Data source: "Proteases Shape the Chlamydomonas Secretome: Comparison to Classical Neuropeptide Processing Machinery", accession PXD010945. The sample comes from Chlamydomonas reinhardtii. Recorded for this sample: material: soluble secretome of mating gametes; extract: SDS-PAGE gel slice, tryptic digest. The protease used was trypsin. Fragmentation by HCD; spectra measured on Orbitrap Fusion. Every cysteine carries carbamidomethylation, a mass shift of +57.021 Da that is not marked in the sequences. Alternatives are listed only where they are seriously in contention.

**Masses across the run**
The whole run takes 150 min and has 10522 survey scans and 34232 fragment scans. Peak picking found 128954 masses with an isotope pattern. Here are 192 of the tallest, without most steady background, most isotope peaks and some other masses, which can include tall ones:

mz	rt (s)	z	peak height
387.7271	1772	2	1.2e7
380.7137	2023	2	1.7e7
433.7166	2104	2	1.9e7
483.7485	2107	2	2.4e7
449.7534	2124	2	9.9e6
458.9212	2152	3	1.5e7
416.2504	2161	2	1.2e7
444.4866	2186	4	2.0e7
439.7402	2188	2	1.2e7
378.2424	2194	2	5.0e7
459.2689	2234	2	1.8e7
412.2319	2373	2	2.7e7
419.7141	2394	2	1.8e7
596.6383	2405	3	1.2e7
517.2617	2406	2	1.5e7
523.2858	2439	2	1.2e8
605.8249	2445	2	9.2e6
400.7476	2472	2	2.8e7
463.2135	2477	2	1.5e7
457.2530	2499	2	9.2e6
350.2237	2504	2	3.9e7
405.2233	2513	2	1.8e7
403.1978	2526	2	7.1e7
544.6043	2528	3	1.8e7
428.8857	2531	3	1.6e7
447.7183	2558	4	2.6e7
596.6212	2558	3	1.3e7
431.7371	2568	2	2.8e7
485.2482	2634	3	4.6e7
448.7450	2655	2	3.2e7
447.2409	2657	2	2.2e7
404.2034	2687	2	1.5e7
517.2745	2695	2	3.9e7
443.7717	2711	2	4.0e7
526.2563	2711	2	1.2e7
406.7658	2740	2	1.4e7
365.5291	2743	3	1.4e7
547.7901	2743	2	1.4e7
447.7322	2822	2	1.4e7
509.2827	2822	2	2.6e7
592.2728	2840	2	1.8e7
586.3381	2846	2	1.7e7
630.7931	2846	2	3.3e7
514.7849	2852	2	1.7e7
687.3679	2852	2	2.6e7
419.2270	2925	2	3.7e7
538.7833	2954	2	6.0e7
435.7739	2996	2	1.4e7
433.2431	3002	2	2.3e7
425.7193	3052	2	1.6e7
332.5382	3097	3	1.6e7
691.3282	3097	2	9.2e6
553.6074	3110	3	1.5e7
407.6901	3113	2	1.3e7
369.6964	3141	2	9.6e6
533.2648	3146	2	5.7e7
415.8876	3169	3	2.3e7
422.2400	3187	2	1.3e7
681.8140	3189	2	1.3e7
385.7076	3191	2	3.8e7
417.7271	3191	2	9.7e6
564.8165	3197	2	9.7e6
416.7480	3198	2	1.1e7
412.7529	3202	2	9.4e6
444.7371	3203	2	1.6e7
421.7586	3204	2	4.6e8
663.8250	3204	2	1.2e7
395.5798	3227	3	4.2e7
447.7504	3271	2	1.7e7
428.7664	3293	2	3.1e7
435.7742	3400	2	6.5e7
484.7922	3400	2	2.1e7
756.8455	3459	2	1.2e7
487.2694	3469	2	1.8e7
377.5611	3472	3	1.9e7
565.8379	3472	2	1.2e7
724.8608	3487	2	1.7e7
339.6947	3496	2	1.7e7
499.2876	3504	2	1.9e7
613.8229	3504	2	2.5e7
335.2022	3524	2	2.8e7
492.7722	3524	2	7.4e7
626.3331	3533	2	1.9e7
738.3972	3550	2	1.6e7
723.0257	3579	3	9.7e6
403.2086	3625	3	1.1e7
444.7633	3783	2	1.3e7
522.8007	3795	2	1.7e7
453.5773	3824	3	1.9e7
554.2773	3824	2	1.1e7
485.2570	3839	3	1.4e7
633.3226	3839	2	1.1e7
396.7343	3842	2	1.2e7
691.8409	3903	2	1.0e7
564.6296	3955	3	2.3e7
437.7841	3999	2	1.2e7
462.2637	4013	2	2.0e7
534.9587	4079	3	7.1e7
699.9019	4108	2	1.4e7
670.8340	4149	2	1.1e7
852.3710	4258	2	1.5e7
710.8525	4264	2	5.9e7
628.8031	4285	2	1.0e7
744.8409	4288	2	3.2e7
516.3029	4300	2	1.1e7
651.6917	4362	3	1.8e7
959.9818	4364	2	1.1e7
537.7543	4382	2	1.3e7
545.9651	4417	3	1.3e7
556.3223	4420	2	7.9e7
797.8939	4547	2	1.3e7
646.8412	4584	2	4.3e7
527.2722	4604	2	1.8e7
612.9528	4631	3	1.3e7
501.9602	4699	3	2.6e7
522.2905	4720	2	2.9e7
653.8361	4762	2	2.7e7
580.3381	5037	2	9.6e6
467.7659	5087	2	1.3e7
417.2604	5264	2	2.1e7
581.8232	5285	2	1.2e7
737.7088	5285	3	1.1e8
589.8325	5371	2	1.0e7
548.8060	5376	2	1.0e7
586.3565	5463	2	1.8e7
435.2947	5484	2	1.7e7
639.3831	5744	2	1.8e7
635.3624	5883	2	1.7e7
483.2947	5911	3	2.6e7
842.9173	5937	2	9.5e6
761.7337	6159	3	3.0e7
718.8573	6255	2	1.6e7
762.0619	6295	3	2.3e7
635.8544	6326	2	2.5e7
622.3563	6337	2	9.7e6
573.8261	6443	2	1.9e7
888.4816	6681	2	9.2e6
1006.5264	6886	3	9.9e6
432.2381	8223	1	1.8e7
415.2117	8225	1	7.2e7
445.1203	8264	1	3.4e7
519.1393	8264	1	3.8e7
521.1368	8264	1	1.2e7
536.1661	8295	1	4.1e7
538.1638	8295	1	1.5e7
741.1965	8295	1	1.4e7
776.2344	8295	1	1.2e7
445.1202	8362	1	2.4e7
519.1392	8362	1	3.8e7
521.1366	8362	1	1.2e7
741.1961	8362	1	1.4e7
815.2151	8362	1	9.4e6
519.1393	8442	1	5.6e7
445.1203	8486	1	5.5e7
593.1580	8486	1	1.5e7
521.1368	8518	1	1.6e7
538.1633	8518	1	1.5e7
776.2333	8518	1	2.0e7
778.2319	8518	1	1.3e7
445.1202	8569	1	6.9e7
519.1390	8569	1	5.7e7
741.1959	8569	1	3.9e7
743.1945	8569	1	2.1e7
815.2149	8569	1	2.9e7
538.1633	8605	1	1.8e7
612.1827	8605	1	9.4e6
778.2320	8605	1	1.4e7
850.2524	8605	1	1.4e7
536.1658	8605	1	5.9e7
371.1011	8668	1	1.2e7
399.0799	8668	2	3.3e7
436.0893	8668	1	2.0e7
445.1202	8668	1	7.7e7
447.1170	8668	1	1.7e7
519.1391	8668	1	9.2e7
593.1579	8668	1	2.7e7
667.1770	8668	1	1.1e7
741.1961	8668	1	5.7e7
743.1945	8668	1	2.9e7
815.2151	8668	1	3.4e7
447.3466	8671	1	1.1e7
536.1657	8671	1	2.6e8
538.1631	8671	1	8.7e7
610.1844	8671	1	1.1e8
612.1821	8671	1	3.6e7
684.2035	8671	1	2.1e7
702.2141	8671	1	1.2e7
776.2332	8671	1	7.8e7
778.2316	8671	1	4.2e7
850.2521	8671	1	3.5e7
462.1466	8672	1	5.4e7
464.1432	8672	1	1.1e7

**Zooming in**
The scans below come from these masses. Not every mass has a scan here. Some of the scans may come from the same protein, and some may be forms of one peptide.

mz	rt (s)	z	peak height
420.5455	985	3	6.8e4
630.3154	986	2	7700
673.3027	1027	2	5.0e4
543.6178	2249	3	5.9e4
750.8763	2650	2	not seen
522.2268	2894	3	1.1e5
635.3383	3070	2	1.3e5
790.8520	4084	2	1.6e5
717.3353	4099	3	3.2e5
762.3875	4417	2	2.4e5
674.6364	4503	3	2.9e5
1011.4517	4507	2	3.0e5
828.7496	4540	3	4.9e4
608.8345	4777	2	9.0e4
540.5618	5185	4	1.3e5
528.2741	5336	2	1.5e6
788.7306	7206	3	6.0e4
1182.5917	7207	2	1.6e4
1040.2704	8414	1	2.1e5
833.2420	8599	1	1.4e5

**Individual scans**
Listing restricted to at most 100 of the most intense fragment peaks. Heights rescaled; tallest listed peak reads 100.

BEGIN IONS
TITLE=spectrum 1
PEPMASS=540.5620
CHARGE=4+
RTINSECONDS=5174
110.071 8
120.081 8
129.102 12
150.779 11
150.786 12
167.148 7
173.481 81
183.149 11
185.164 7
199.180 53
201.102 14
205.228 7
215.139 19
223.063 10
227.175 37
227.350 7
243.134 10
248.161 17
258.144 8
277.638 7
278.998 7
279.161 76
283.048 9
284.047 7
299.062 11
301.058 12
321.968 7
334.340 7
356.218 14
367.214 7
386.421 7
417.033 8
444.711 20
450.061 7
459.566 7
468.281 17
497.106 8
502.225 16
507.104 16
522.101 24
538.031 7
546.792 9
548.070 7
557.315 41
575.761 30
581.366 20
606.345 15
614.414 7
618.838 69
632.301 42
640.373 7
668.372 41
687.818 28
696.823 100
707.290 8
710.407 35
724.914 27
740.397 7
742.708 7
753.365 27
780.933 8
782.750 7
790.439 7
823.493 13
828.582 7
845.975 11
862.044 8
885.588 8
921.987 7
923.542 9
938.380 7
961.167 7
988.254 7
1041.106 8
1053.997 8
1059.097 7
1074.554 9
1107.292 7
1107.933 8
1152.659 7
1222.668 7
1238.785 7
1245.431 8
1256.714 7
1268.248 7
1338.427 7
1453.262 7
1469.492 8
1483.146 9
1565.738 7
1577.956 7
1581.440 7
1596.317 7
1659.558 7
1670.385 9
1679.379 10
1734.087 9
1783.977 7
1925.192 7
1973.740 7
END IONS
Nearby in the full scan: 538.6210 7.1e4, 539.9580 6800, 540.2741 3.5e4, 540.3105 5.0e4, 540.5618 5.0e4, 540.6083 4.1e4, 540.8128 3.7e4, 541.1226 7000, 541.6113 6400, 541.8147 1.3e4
Marked peaks: none made
Peptide call: no peptide assigned
Seems to contain ions of: KEPLLELVGVHSHLGSTITK/4 at m/z 540.31, with y2 248.161, b2 258.144, b4 468.281, b5 581.366, y6 606.345, b6 710.407, b7 823.493

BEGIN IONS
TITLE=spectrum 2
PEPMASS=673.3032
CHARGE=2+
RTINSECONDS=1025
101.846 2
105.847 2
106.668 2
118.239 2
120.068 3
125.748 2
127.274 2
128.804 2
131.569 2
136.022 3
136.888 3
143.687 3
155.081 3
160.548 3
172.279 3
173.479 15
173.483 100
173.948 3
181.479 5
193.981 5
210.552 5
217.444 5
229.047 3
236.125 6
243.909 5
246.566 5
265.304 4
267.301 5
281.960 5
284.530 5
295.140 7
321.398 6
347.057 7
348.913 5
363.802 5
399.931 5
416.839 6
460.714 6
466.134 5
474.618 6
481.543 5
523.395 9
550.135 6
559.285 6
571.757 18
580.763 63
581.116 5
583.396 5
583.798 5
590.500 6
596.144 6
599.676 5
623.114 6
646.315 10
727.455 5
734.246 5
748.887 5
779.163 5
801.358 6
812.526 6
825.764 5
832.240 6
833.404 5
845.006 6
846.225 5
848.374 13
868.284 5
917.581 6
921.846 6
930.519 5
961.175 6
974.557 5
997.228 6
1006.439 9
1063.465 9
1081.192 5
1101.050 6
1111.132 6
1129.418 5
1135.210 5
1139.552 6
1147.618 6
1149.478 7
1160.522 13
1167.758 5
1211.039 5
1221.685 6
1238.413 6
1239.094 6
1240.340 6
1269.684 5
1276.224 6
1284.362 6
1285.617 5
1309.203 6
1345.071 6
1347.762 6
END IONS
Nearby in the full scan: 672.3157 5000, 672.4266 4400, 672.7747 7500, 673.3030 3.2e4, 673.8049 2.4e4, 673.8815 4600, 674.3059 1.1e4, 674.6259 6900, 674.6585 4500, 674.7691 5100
Marked peaks:
559.285,y5
646.315,y6 +S
848.374,y8 +SD
1006.439,y10 +SA
1063.465,y11 +G
1160.522,y12 +P
580.763,y12 2+
571.757,y12-H2O 2+
Peptide call: NAPGSASDSPDTAR - 90%

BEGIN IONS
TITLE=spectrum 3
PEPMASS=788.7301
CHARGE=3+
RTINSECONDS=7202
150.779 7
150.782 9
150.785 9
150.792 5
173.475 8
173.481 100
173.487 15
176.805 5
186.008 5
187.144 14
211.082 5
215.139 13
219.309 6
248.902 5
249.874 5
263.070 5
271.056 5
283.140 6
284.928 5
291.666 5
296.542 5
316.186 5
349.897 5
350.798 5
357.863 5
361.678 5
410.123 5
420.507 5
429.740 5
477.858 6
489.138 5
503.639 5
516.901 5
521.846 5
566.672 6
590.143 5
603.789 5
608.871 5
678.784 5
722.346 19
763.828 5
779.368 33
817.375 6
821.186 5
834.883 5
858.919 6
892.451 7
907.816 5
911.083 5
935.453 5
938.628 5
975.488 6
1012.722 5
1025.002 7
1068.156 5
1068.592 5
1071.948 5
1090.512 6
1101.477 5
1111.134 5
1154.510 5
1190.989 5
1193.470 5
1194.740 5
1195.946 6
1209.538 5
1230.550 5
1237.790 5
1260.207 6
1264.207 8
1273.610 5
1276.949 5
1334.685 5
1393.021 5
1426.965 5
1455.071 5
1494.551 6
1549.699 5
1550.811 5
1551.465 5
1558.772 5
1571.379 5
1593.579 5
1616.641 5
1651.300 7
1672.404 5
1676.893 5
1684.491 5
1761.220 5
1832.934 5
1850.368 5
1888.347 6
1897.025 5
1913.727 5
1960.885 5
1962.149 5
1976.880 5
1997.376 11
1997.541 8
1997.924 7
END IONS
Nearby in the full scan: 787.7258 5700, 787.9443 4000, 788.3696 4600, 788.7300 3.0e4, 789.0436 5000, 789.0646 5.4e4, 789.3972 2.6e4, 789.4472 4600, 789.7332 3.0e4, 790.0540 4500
Marked peaks:
722.346,y6
361.678,y6 2+
779.368,y7 +G
892.451,y8 +L
1154.510,y10 +DM[Oxidation]
1025.002,y19 2+
215.139,b2 +TL
316.186,b3 +T
975.488,y9-CH4SO
1090.512,y10-CH4SO
187.144,a2
Peptide call: TLTPGQTVVEALDM[Oxidation]LGPESSFR - 90%

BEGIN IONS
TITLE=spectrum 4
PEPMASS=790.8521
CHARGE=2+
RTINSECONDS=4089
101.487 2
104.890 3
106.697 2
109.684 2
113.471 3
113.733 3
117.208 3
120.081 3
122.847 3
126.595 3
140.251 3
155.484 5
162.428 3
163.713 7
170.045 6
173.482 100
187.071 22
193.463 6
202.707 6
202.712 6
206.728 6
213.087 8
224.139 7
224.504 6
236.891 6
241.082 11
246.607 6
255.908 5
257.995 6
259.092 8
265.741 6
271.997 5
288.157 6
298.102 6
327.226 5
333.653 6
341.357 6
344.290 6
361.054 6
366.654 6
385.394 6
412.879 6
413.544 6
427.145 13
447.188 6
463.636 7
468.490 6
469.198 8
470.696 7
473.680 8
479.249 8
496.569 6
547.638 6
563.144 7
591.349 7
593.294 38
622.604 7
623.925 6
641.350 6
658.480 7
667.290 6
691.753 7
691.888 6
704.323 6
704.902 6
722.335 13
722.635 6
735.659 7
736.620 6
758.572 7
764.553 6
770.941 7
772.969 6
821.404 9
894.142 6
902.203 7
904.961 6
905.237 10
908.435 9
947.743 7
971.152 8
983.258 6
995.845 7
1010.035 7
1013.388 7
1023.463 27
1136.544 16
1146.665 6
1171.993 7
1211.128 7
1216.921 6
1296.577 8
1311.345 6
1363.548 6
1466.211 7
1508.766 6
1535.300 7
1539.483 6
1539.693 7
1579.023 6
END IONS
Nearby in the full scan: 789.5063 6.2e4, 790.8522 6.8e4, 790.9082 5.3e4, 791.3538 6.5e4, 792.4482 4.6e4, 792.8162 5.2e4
Marked peaks:
593.294,y5
722.335,y6 +E
821.404,y7 +V
908.435,y8 +S
1023.463,y9 +D
1136.544,y10 +I
259.092,b2 +EE
704.323,y6-H2O
241.082,b2-H2O
298.102,b3-H2O
427.145,b4-H2O
447.188,internal PDFS
120.081,F immonium
Peptide call: EEGEIDSVEPDFSK - 99%

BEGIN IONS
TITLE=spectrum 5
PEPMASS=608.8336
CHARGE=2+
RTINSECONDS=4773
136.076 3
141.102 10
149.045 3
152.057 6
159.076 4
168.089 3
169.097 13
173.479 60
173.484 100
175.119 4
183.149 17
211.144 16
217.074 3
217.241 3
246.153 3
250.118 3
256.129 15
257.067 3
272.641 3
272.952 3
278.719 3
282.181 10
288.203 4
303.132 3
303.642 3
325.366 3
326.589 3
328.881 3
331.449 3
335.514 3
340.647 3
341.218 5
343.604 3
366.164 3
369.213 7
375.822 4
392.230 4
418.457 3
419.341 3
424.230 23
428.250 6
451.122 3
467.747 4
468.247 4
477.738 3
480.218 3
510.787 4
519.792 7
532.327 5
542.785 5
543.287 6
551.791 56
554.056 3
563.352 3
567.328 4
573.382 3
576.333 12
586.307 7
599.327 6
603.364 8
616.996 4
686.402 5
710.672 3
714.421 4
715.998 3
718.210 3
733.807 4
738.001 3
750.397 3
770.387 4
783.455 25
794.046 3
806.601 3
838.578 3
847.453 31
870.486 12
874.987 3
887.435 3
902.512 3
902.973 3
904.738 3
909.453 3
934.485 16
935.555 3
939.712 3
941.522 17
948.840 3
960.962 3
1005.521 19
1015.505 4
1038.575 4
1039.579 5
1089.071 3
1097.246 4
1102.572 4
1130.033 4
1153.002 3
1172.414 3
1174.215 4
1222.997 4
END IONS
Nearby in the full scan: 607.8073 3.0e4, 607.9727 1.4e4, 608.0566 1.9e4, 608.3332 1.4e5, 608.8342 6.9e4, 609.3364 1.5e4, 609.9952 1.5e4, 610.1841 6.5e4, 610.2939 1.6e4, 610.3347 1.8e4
Marked peaks: none made
Peptide call: no reliable match
Seems to contain ions of: LPASPM[Oxidation]AIMLR/2 at m/z 608.33, with y1 175.119, b2 211.144, b3 282.181, y2 288.203, b4 369.213, y4 532.327, y5 603.364, y6 750.397, y7 847.453, y8 934.485, y9 1005.521, y10 1102.572

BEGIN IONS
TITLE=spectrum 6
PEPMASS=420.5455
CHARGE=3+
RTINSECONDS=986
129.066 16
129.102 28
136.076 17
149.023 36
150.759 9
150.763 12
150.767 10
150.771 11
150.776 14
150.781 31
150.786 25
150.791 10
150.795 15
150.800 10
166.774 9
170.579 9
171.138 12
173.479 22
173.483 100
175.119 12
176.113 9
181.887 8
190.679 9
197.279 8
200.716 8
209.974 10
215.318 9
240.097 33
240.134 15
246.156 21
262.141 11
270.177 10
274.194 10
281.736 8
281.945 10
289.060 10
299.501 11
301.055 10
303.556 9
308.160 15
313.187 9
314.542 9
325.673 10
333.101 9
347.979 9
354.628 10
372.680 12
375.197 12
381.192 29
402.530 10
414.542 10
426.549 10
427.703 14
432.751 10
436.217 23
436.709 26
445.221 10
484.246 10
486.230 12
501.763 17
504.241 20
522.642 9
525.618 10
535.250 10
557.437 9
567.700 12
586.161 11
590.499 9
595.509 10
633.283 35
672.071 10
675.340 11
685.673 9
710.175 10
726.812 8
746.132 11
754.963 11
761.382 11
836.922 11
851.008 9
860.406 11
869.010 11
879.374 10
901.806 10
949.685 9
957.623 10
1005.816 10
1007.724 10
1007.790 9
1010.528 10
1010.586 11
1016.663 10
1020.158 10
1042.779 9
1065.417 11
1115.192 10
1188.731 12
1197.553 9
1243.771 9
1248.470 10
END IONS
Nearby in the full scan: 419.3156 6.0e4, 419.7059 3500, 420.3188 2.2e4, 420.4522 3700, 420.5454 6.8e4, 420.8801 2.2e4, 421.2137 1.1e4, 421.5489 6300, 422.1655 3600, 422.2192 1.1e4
Marked peaks:
175.119,y1 +R
246.156,y2 +A
375.197,y3 +E
504.241,y4 +E
633.283,y5 +E
761.382,y6 +K
381.192,y6 2+
445.221,y7 2+ +Q
501.763,y8 2+ +L
486.230,y4-H2O
372.680,y6-NH3 2+
436.217,y7-H2O 2+
436.709,y7-NH3 2+
240.097,b2-H2O
414.542,precursor-H2O 3+
Peptide call: EQLQKEEEAR - 99%

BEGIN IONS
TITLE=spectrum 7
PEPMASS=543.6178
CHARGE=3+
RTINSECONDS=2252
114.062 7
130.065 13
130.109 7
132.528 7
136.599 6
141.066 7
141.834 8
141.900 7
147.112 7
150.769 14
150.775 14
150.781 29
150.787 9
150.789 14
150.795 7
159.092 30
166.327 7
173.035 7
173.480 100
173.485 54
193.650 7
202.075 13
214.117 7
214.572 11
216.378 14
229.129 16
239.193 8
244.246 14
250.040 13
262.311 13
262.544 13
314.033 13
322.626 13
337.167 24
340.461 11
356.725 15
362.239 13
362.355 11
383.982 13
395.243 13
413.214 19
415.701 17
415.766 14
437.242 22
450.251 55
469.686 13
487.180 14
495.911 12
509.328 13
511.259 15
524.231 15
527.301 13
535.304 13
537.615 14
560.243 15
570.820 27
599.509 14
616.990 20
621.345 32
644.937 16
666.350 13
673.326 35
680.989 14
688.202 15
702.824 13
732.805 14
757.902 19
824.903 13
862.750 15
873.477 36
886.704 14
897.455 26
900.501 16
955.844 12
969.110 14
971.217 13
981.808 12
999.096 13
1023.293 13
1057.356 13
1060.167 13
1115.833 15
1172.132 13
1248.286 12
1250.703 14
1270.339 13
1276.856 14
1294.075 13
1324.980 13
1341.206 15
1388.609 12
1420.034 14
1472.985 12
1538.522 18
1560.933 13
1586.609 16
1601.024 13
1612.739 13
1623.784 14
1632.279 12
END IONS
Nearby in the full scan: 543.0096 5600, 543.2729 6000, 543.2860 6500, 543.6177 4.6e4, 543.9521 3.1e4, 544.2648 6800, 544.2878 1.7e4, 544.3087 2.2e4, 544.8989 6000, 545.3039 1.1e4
Marked peaks:
147.112,y1 +K
362.239,y3 +SK
873.477,y8
437.242,y8 2+
535.304,y10 2+ +PV
570.820,y11 2+ +A
621.345,y12 2+ +T
757.902,y14 2+ +SW
560.243,b6
537.615,precursor-H2O 3+
159.092,W immonium
Peptide call: GGSWTAPVPNKGDSKK - 90%

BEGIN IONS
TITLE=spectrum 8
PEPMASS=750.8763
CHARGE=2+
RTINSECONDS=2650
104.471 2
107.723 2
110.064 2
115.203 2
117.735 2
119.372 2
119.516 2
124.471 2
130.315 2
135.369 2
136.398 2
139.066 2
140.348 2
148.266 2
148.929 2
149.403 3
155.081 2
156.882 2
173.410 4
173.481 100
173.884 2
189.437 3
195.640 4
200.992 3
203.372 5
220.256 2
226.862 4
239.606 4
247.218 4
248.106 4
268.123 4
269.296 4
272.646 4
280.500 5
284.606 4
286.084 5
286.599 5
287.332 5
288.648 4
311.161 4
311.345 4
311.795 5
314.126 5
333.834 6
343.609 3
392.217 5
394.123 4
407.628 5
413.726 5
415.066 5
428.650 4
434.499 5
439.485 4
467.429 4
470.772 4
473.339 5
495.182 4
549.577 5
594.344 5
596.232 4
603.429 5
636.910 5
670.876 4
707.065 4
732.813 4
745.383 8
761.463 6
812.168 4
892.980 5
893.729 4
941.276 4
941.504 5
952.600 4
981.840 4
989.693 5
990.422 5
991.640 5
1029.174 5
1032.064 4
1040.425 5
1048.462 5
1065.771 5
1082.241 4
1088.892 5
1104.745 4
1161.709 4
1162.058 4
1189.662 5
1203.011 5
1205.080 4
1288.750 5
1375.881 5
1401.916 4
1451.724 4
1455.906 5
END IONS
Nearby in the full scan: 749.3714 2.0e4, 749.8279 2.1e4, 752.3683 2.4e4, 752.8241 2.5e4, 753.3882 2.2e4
Marked peaks:
745.383,y7
941.504,y9 +PV
413.726,y8-H2O 2+
Peptide call: GGSWTAPVPNKGDSK - 60%

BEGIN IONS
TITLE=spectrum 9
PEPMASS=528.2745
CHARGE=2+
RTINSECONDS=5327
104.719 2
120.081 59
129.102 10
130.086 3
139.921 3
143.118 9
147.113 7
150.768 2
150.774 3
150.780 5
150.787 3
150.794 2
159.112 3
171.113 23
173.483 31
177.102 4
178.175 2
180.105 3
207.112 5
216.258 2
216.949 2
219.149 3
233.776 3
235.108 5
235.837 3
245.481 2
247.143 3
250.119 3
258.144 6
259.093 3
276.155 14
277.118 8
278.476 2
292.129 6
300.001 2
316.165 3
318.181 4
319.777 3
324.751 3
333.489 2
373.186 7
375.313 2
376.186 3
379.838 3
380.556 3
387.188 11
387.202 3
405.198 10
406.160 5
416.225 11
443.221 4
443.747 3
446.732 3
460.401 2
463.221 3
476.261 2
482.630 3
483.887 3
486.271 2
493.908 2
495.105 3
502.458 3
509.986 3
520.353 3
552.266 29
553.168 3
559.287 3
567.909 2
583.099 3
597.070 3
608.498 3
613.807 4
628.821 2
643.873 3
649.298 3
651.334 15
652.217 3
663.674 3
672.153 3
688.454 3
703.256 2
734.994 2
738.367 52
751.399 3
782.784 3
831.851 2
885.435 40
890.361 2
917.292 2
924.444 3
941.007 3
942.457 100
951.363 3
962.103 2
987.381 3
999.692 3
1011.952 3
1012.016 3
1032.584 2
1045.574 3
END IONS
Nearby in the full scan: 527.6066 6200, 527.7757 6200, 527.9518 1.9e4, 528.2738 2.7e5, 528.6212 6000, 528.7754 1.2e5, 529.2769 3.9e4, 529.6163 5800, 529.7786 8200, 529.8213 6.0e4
Marked peaks:
147.113,y1 +K
276.155,y2 +E
405.198,y3 +E
552.266,y4 +F
651.334,y5 +V
738.367,y6 +S
885.435,y7 +F
443.221,y7 2+
942.457,y8 +G
171.113,b2 +IG
318.181,b3 +F
129.102,y1-H2O
130.086,y1-NH3
258.144,y2-H2O
387.188,y3-H2O
924.444,y8-H2O
463.221,y8-NH3 2+
387.202,b4-H2O
486.271,b5-H2O
143.118,a2
207.112,internal FS-CO
219.149,internal VF-CO
235.108,internal FS
247.143,internal VF
259.093,internal EE
277.118,internal FE
292.129,internal GFS
376.186,internal VFE
406.160,internal FEE
120.081,F immonium
Peptide call: IGFSVFEEK - 99%

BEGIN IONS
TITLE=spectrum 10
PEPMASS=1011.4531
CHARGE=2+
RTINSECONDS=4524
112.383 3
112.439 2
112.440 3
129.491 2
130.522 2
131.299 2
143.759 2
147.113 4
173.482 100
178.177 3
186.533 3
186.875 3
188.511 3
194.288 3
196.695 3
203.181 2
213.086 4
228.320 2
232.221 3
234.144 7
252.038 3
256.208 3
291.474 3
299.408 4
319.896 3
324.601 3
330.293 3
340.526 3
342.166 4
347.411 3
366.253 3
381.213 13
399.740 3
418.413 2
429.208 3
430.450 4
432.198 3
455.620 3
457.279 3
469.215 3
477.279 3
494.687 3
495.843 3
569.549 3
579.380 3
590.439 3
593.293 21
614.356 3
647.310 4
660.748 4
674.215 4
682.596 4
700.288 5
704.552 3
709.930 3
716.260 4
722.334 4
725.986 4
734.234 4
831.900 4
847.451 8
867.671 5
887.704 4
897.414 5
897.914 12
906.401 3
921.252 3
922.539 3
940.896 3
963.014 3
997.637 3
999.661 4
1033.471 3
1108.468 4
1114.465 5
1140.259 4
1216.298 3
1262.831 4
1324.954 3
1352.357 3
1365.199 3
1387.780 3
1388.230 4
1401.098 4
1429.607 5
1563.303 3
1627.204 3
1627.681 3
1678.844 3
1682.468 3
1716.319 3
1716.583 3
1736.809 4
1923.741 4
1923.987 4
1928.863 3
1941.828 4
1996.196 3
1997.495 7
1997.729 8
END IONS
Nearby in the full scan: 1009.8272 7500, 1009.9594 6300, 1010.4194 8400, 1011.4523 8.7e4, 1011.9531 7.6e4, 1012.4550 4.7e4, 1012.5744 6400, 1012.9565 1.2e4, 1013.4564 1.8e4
Against scan 4, the neutral mass is about 441.20 Da heavier. Recurring here: that scan's y5 and y6. Moved by the same mass: that scan's b2 to 700.288 (b6 here).
Marked peaks:
147.113,y1 +K
234.144,y2 +S
381.213,y3 +F
593.293,y5 +PD
722.334,y6 +E
1736.809,y15
897.414,y16 2+ +G
700.288,b6
1114.465,b10
1429.607,b13 +SVE
Peptide call: [Acetyl]-ADGREEGEIDSVEPDFSK - 90%

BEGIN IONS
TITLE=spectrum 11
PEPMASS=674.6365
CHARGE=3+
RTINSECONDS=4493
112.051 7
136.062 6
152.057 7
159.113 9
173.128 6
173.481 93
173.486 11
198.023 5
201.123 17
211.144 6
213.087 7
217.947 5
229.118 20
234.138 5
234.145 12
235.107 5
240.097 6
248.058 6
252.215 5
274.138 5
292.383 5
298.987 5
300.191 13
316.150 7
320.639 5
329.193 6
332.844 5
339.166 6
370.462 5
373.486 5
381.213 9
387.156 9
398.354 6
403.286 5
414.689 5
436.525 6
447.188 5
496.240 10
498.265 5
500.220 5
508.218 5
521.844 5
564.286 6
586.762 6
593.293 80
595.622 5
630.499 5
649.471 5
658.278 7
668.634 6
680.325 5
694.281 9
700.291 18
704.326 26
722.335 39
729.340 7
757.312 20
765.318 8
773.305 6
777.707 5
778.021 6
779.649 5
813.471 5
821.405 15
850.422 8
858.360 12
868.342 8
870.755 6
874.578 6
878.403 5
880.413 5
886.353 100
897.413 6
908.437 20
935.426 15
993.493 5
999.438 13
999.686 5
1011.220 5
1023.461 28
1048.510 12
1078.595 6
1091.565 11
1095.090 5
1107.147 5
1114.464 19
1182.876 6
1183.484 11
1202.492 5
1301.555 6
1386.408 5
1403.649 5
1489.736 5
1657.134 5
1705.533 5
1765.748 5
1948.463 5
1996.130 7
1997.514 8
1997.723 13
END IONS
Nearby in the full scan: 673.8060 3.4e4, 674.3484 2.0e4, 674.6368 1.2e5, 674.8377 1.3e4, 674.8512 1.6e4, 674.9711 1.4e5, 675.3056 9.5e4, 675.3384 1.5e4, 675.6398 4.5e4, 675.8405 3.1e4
The same neutral mass as scan 10, at another charge. The peaks in common include scan 10's b6, b10, y2, y3, y5, y6 and y16 2+.
Marked peaks:
234.145,y2 +SK
381.213,y3 +F
496.240,y4 +D
593.293,y5 +P
722.335,y6 +E
821.405,y7 +V
908.437,y8 +S
1023.461,y9 +D
897.413,y16 2+
700.291,b6
757.312,b7 +G
886.353,b8 +E
999.438,b9 +I
500.220,b9 2+
1114.464,b10 +D
704.326,y6-H2O
868.342,b8-H2O
1183.484,b11-H2O
858.360,a8
668.634,precursor-H2O 3+
201.123,internal ID-CO
213.087,internal PD
229.118,internal ID
235.107,internal FS
316.150,internal IDS
447.188,internal PDFS
Peptide call: [Acetyl]-ADGREEGEIDSVEPDFSK - 99%

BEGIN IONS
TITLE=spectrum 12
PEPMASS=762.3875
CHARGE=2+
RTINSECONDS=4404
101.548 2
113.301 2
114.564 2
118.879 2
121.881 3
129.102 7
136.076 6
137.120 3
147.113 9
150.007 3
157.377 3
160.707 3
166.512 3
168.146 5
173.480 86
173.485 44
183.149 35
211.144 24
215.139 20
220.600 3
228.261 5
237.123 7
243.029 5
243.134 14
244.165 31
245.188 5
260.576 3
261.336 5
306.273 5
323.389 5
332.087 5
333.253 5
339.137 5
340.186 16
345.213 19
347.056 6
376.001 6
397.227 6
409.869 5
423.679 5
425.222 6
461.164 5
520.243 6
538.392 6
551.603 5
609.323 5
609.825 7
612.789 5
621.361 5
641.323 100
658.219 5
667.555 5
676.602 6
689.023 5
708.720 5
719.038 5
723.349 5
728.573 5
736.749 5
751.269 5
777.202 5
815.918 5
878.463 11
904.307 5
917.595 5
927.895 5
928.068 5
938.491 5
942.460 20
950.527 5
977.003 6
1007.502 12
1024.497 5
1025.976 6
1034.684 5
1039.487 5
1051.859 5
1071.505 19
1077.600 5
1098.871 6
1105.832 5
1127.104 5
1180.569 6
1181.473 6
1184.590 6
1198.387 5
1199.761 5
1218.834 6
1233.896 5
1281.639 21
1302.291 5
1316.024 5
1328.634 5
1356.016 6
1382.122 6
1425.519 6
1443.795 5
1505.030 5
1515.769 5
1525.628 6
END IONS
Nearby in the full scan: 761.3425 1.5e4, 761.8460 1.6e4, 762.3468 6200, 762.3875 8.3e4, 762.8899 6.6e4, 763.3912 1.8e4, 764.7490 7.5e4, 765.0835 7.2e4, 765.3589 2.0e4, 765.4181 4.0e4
Marked peaks:
147.113,y1 +K
244.165,y2 +P
345.213,y3 +T
621.361,y5 +YI
942.460,y8 +SSM[Oxidation]
1071.505,y9 +E
1184.590,y10 +L
1281.639,y11 +P
641.323,y11 2+
243.134,b2 +LE
340.186,b3 +P
129.102,y1-H2O
878.463,y8-CH4SO
1007.502,y9-CH4SO
609.323,y11-CH4SO 2+
215.139,a2
136.076,Y immonium
609.825,y11-CH4SO 2+ 13C
Peptide call: LEPLESSM[Oxidation]YITPK - 99%

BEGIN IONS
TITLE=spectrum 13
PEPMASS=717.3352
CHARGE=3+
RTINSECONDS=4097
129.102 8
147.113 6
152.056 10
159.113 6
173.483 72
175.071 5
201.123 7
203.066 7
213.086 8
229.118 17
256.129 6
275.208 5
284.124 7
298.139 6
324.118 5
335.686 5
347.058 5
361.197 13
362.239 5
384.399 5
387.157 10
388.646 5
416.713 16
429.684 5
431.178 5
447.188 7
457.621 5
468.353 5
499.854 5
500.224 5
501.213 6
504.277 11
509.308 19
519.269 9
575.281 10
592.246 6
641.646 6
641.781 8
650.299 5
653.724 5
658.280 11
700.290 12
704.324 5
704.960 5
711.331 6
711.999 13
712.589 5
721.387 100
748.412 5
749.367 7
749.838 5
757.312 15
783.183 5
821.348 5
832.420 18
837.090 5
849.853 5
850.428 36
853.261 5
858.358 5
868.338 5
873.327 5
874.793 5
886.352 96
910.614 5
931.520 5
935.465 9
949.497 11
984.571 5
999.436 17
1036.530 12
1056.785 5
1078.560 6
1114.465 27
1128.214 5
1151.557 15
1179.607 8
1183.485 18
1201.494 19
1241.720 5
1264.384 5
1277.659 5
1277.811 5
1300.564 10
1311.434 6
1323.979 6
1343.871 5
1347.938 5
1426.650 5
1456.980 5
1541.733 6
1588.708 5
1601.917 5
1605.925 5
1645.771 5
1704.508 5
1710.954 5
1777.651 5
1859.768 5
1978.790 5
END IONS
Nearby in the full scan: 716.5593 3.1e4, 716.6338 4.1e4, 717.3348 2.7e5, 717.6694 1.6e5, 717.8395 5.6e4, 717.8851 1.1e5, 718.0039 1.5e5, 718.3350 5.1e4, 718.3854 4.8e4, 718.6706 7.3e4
Against scan 10, the neutral mass is about 128.09 Da heavier. Shared peaks include scan 10's b6, b10 and y1. Shifted by that mass: scan 10's y2 to 362.239 (y3 here), y3 to 509.308 (y4 here), y5 to 721.387 (y6 here), y6 to 850.428 (y7 here).
Marked peaks:
147.113,y1 +K
275.208,y2 +K
362.239,y3 +S
509.308,y4 +F
721.387,y6 +PD
361.197,y6 2+
850.428,y7 +E
949.497,y8 +V
1036.530,y9 +S
1151.557,y10 +D
700.290,b6
757.312,b7 +G
886.352,b8 +E
999.436,b9 +I
500.224,b9 2+
1114.465,b10 +D
1201.494,b11 +S
1300.564,b12 +V
821.348,b15 2+ +EPD
129.102,y1-H2O
832.420,y7-H2O
416.713,y7-H2O 2+
868.338,b8-H2O
1183.485,b11-H2O
592.246,b11-H2O 2+
641.781,b12-H2O 2+
858.358,a8
711.331,precursor-H2O 3+
175.071,internal DS-CO
201.123,internal ID-CO
203.066,internal DS
213.086,internal PD
229.118,internal ID
431.178,internal DSVE
447.188,internal PDFS
575.281,internal PDFSK
Peptide call: [Acetyl]-ADGREEGEIDSVEPDFSKK - 99%

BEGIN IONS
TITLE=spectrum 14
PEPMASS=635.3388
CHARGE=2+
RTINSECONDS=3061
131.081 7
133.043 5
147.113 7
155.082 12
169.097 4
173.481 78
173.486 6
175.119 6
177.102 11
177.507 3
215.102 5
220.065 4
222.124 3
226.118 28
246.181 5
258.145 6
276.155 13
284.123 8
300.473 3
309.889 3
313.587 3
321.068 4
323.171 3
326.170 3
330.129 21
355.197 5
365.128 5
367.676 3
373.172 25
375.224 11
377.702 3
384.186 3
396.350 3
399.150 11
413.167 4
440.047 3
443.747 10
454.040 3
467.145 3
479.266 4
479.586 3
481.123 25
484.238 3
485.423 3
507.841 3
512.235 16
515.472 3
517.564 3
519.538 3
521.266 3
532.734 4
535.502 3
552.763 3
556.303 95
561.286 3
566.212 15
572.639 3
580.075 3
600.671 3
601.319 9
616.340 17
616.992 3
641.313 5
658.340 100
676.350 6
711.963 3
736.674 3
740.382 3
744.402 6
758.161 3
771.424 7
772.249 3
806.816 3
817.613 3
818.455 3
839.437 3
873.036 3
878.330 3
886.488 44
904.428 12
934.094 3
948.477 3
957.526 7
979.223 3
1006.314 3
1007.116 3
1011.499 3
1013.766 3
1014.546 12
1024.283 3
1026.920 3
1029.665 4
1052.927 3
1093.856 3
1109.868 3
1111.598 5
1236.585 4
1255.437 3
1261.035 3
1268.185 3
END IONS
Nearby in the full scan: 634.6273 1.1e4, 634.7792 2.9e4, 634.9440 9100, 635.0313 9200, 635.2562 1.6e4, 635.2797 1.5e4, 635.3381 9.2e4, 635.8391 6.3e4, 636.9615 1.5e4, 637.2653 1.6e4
Marked peaks:
147.113,y1 +K
246.181,y2 +V
375.224,y3 +E
676.350,y6 +TEA
886.488,y8 +PI
443.747,y8 2+
957.526,y9 +A
479.266,y9 2+
1014.546,y10 +G
1111.598,y11 +P
556.303,y11 2+
384.186,b5
658.340,y6-H2O
771.424,y7-H2O
131.081,a2
226.118,internal APG
323.171,internal PGAP
330.129,internal EAE
641.313,internal PITEAE
Peptide call: SAPGAPITEAEVK - 99%
Likely also present: GFCCQGGDIVR/2 at m/z 634.78, with y1 175.119, b3 365.128, y6 616.340, y7 744.402, y8 904.428

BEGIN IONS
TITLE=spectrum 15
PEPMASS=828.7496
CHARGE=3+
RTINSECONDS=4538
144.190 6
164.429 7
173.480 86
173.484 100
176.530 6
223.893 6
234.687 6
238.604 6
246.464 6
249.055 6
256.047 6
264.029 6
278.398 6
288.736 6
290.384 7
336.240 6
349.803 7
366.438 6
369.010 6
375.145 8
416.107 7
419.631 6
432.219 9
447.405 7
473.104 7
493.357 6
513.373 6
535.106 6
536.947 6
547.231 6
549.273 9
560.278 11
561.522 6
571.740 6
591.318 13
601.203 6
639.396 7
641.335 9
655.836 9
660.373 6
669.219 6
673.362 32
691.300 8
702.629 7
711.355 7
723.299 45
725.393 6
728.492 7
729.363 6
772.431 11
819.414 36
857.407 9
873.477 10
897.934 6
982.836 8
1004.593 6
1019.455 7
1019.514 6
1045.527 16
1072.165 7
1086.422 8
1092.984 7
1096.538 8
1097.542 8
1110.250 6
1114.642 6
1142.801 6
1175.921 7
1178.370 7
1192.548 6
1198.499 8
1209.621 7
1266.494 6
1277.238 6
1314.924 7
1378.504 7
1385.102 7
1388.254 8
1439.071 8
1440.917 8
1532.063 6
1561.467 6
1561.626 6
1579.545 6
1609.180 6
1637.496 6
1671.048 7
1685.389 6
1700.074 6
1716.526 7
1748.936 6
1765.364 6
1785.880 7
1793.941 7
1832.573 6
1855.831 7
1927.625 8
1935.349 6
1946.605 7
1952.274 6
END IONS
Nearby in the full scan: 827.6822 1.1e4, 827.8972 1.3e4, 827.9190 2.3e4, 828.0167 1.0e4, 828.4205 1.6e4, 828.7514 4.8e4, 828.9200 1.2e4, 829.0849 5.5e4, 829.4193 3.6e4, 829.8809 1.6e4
Marked peaks:
432.219,y4
560.278,y5 +Q
673.362,y6 +L
772.431,y7 +V
873.477,y8 +T
1045.527,y10 +GD
641.335,b6
1096.538,b11
1209.621,b12 +I
655.836,b13 2+ +T
711.355,b14-H2O 2+
897.934,b18-NH3 2+
1097.542,b11 13C
Peptide call: AGQDIRPVGSDITEGDTVLQAGER - 90%

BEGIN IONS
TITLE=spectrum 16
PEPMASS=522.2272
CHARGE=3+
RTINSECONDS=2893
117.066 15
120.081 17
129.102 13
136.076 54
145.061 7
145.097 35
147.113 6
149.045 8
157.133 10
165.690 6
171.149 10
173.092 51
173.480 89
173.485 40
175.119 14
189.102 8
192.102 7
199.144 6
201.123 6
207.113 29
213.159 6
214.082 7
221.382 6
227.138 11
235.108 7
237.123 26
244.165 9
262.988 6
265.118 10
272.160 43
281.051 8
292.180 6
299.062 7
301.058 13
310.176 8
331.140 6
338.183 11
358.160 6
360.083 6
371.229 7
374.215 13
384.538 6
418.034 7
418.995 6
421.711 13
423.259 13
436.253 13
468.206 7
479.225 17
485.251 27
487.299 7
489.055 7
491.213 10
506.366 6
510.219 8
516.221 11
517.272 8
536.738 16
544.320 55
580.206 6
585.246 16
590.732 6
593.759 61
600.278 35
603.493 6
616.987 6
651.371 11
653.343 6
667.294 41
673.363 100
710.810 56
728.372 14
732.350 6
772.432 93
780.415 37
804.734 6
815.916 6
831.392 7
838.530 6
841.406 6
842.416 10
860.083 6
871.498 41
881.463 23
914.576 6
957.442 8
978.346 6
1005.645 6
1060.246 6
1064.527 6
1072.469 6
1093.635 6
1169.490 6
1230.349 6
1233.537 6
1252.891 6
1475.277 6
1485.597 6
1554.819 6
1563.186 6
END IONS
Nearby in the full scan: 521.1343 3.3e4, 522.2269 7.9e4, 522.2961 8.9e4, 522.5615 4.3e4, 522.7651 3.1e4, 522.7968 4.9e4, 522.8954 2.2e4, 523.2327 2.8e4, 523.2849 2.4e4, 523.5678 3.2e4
Marked peaks:
175.119,y1 +R
338.183,y2 +Y
485.251,y3 +F
600.278,y4 +D
728.372,y5 +K
842.416,y6 +N
421.711,y6 2+
957.442,y7 +D
479.225,y7 2+
1072.469,y8 +D
536.738,y8 2+
593.759,y9 2+ +N
667.294,y10 2+ +F
710.810,y11 2+ +S
145.061,b2 +GS
1169.490,y9-NH3
585.246,y9-NH3 2+
214.082,b3-H2O
117.066,a2
516.221,precursor-H2O 3+
120.081,F immonium
136.076,Y immonium
Peptide call: GSSFNDDNKDFYR - 99%

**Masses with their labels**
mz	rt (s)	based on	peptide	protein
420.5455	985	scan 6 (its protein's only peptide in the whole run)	EQLQKEEEAR	RimM N-terminal domain-containing protein (A0A2K3DYE1) (rests on one peptide)
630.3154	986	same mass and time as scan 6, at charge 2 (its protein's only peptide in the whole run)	EQLQKEEEAR	RimM N-terminal domain-containing protein (A0A2K3DYE1) (rests on one peptide)
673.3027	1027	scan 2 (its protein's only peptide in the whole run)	NAPGSASDSPDTAR	UDP-N-acetylglucosamine diphosphorylase (A0A2K3DKW5) (rests on one peptide)
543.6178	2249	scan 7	GGSWTAPVPNKGDSKK	eIF-4F 25 kDa subunit (A8IXR5)
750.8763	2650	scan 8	GGSWTAPVPNKGDSK (uncertain)	eIF-4F 25 kDa subunit (A8IXR5), if the peptide is right
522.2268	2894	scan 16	GSSFNDDNKDFYR	peptidylprolyl isomerase (A0A2K3D521)
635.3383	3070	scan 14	SAPGAPITEAEVK	YchJ-like middle NTF2-like domain-containing protein (A0A2K3CU22)
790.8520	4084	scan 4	EEGEIDSVEPDFSK	eIF-4F 25 kDa subunit (A8IXR5)
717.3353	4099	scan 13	[Acetyl]-ADGREEGEIDSVEPDFSKK	eIF-4F 25 kDa subunit (A8IXR5)
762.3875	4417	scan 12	LEPLESSM[Oxidation]YITPK	Uridine diphosphate glucose pyrophosphatase NUDT14 (A0A2K3D761)
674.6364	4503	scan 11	[Acetyl]-ADGREEGEIDSVEPDFSK	eIF-4F 25 kDa subunit (A8IXR5)
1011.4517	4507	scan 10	[Acetyl]-ADGREEGEIDSVEPDFSK	eIF-4F 25 kDa subunit (A8IXR5)
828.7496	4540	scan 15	AGQDIRPVGSDITEGDTVLQAGER	Molybdopterin biosynthesis protein CNX1 (A0A2K3DB71)
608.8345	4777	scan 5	unknown	-
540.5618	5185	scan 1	unknown	-
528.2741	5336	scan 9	IGFSVFEEK	eIF-4F 25 kDa subunit (A8IXR5)
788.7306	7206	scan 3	TLTPGQTVVEALDM[Oxidation]LGPESSFR	Uridine diphosphate glucose pyrophosphatase NUDT14 (A0A2K3D761)
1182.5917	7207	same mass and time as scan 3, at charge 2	TLTPGQTVVEALDM[Oxidation]LGPESSFR	Uridine diphosphate glucose pyrophosphatase NUDT14 (A0A2K3D761)
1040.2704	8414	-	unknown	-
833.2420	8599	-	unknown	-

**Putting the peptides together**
- Scans 3 and 12: 2 peptides of Uridine diphosphate glucose pyrophosphatase NUDT14 (CHLRE_11g467524v5, A0A2K3D761). These scans cover residues 17-51 of its 264 residues.
- Scans 4, 7, 9, 10, 11 and 13: 5 peptides of eIF-4F 25 kDa subunit (CHLRE_03g199900v5, A8IXR5). These scans cover residues 2-20, 97-112 and 182-190 of its 202 residues. Scan 8 may belong here too.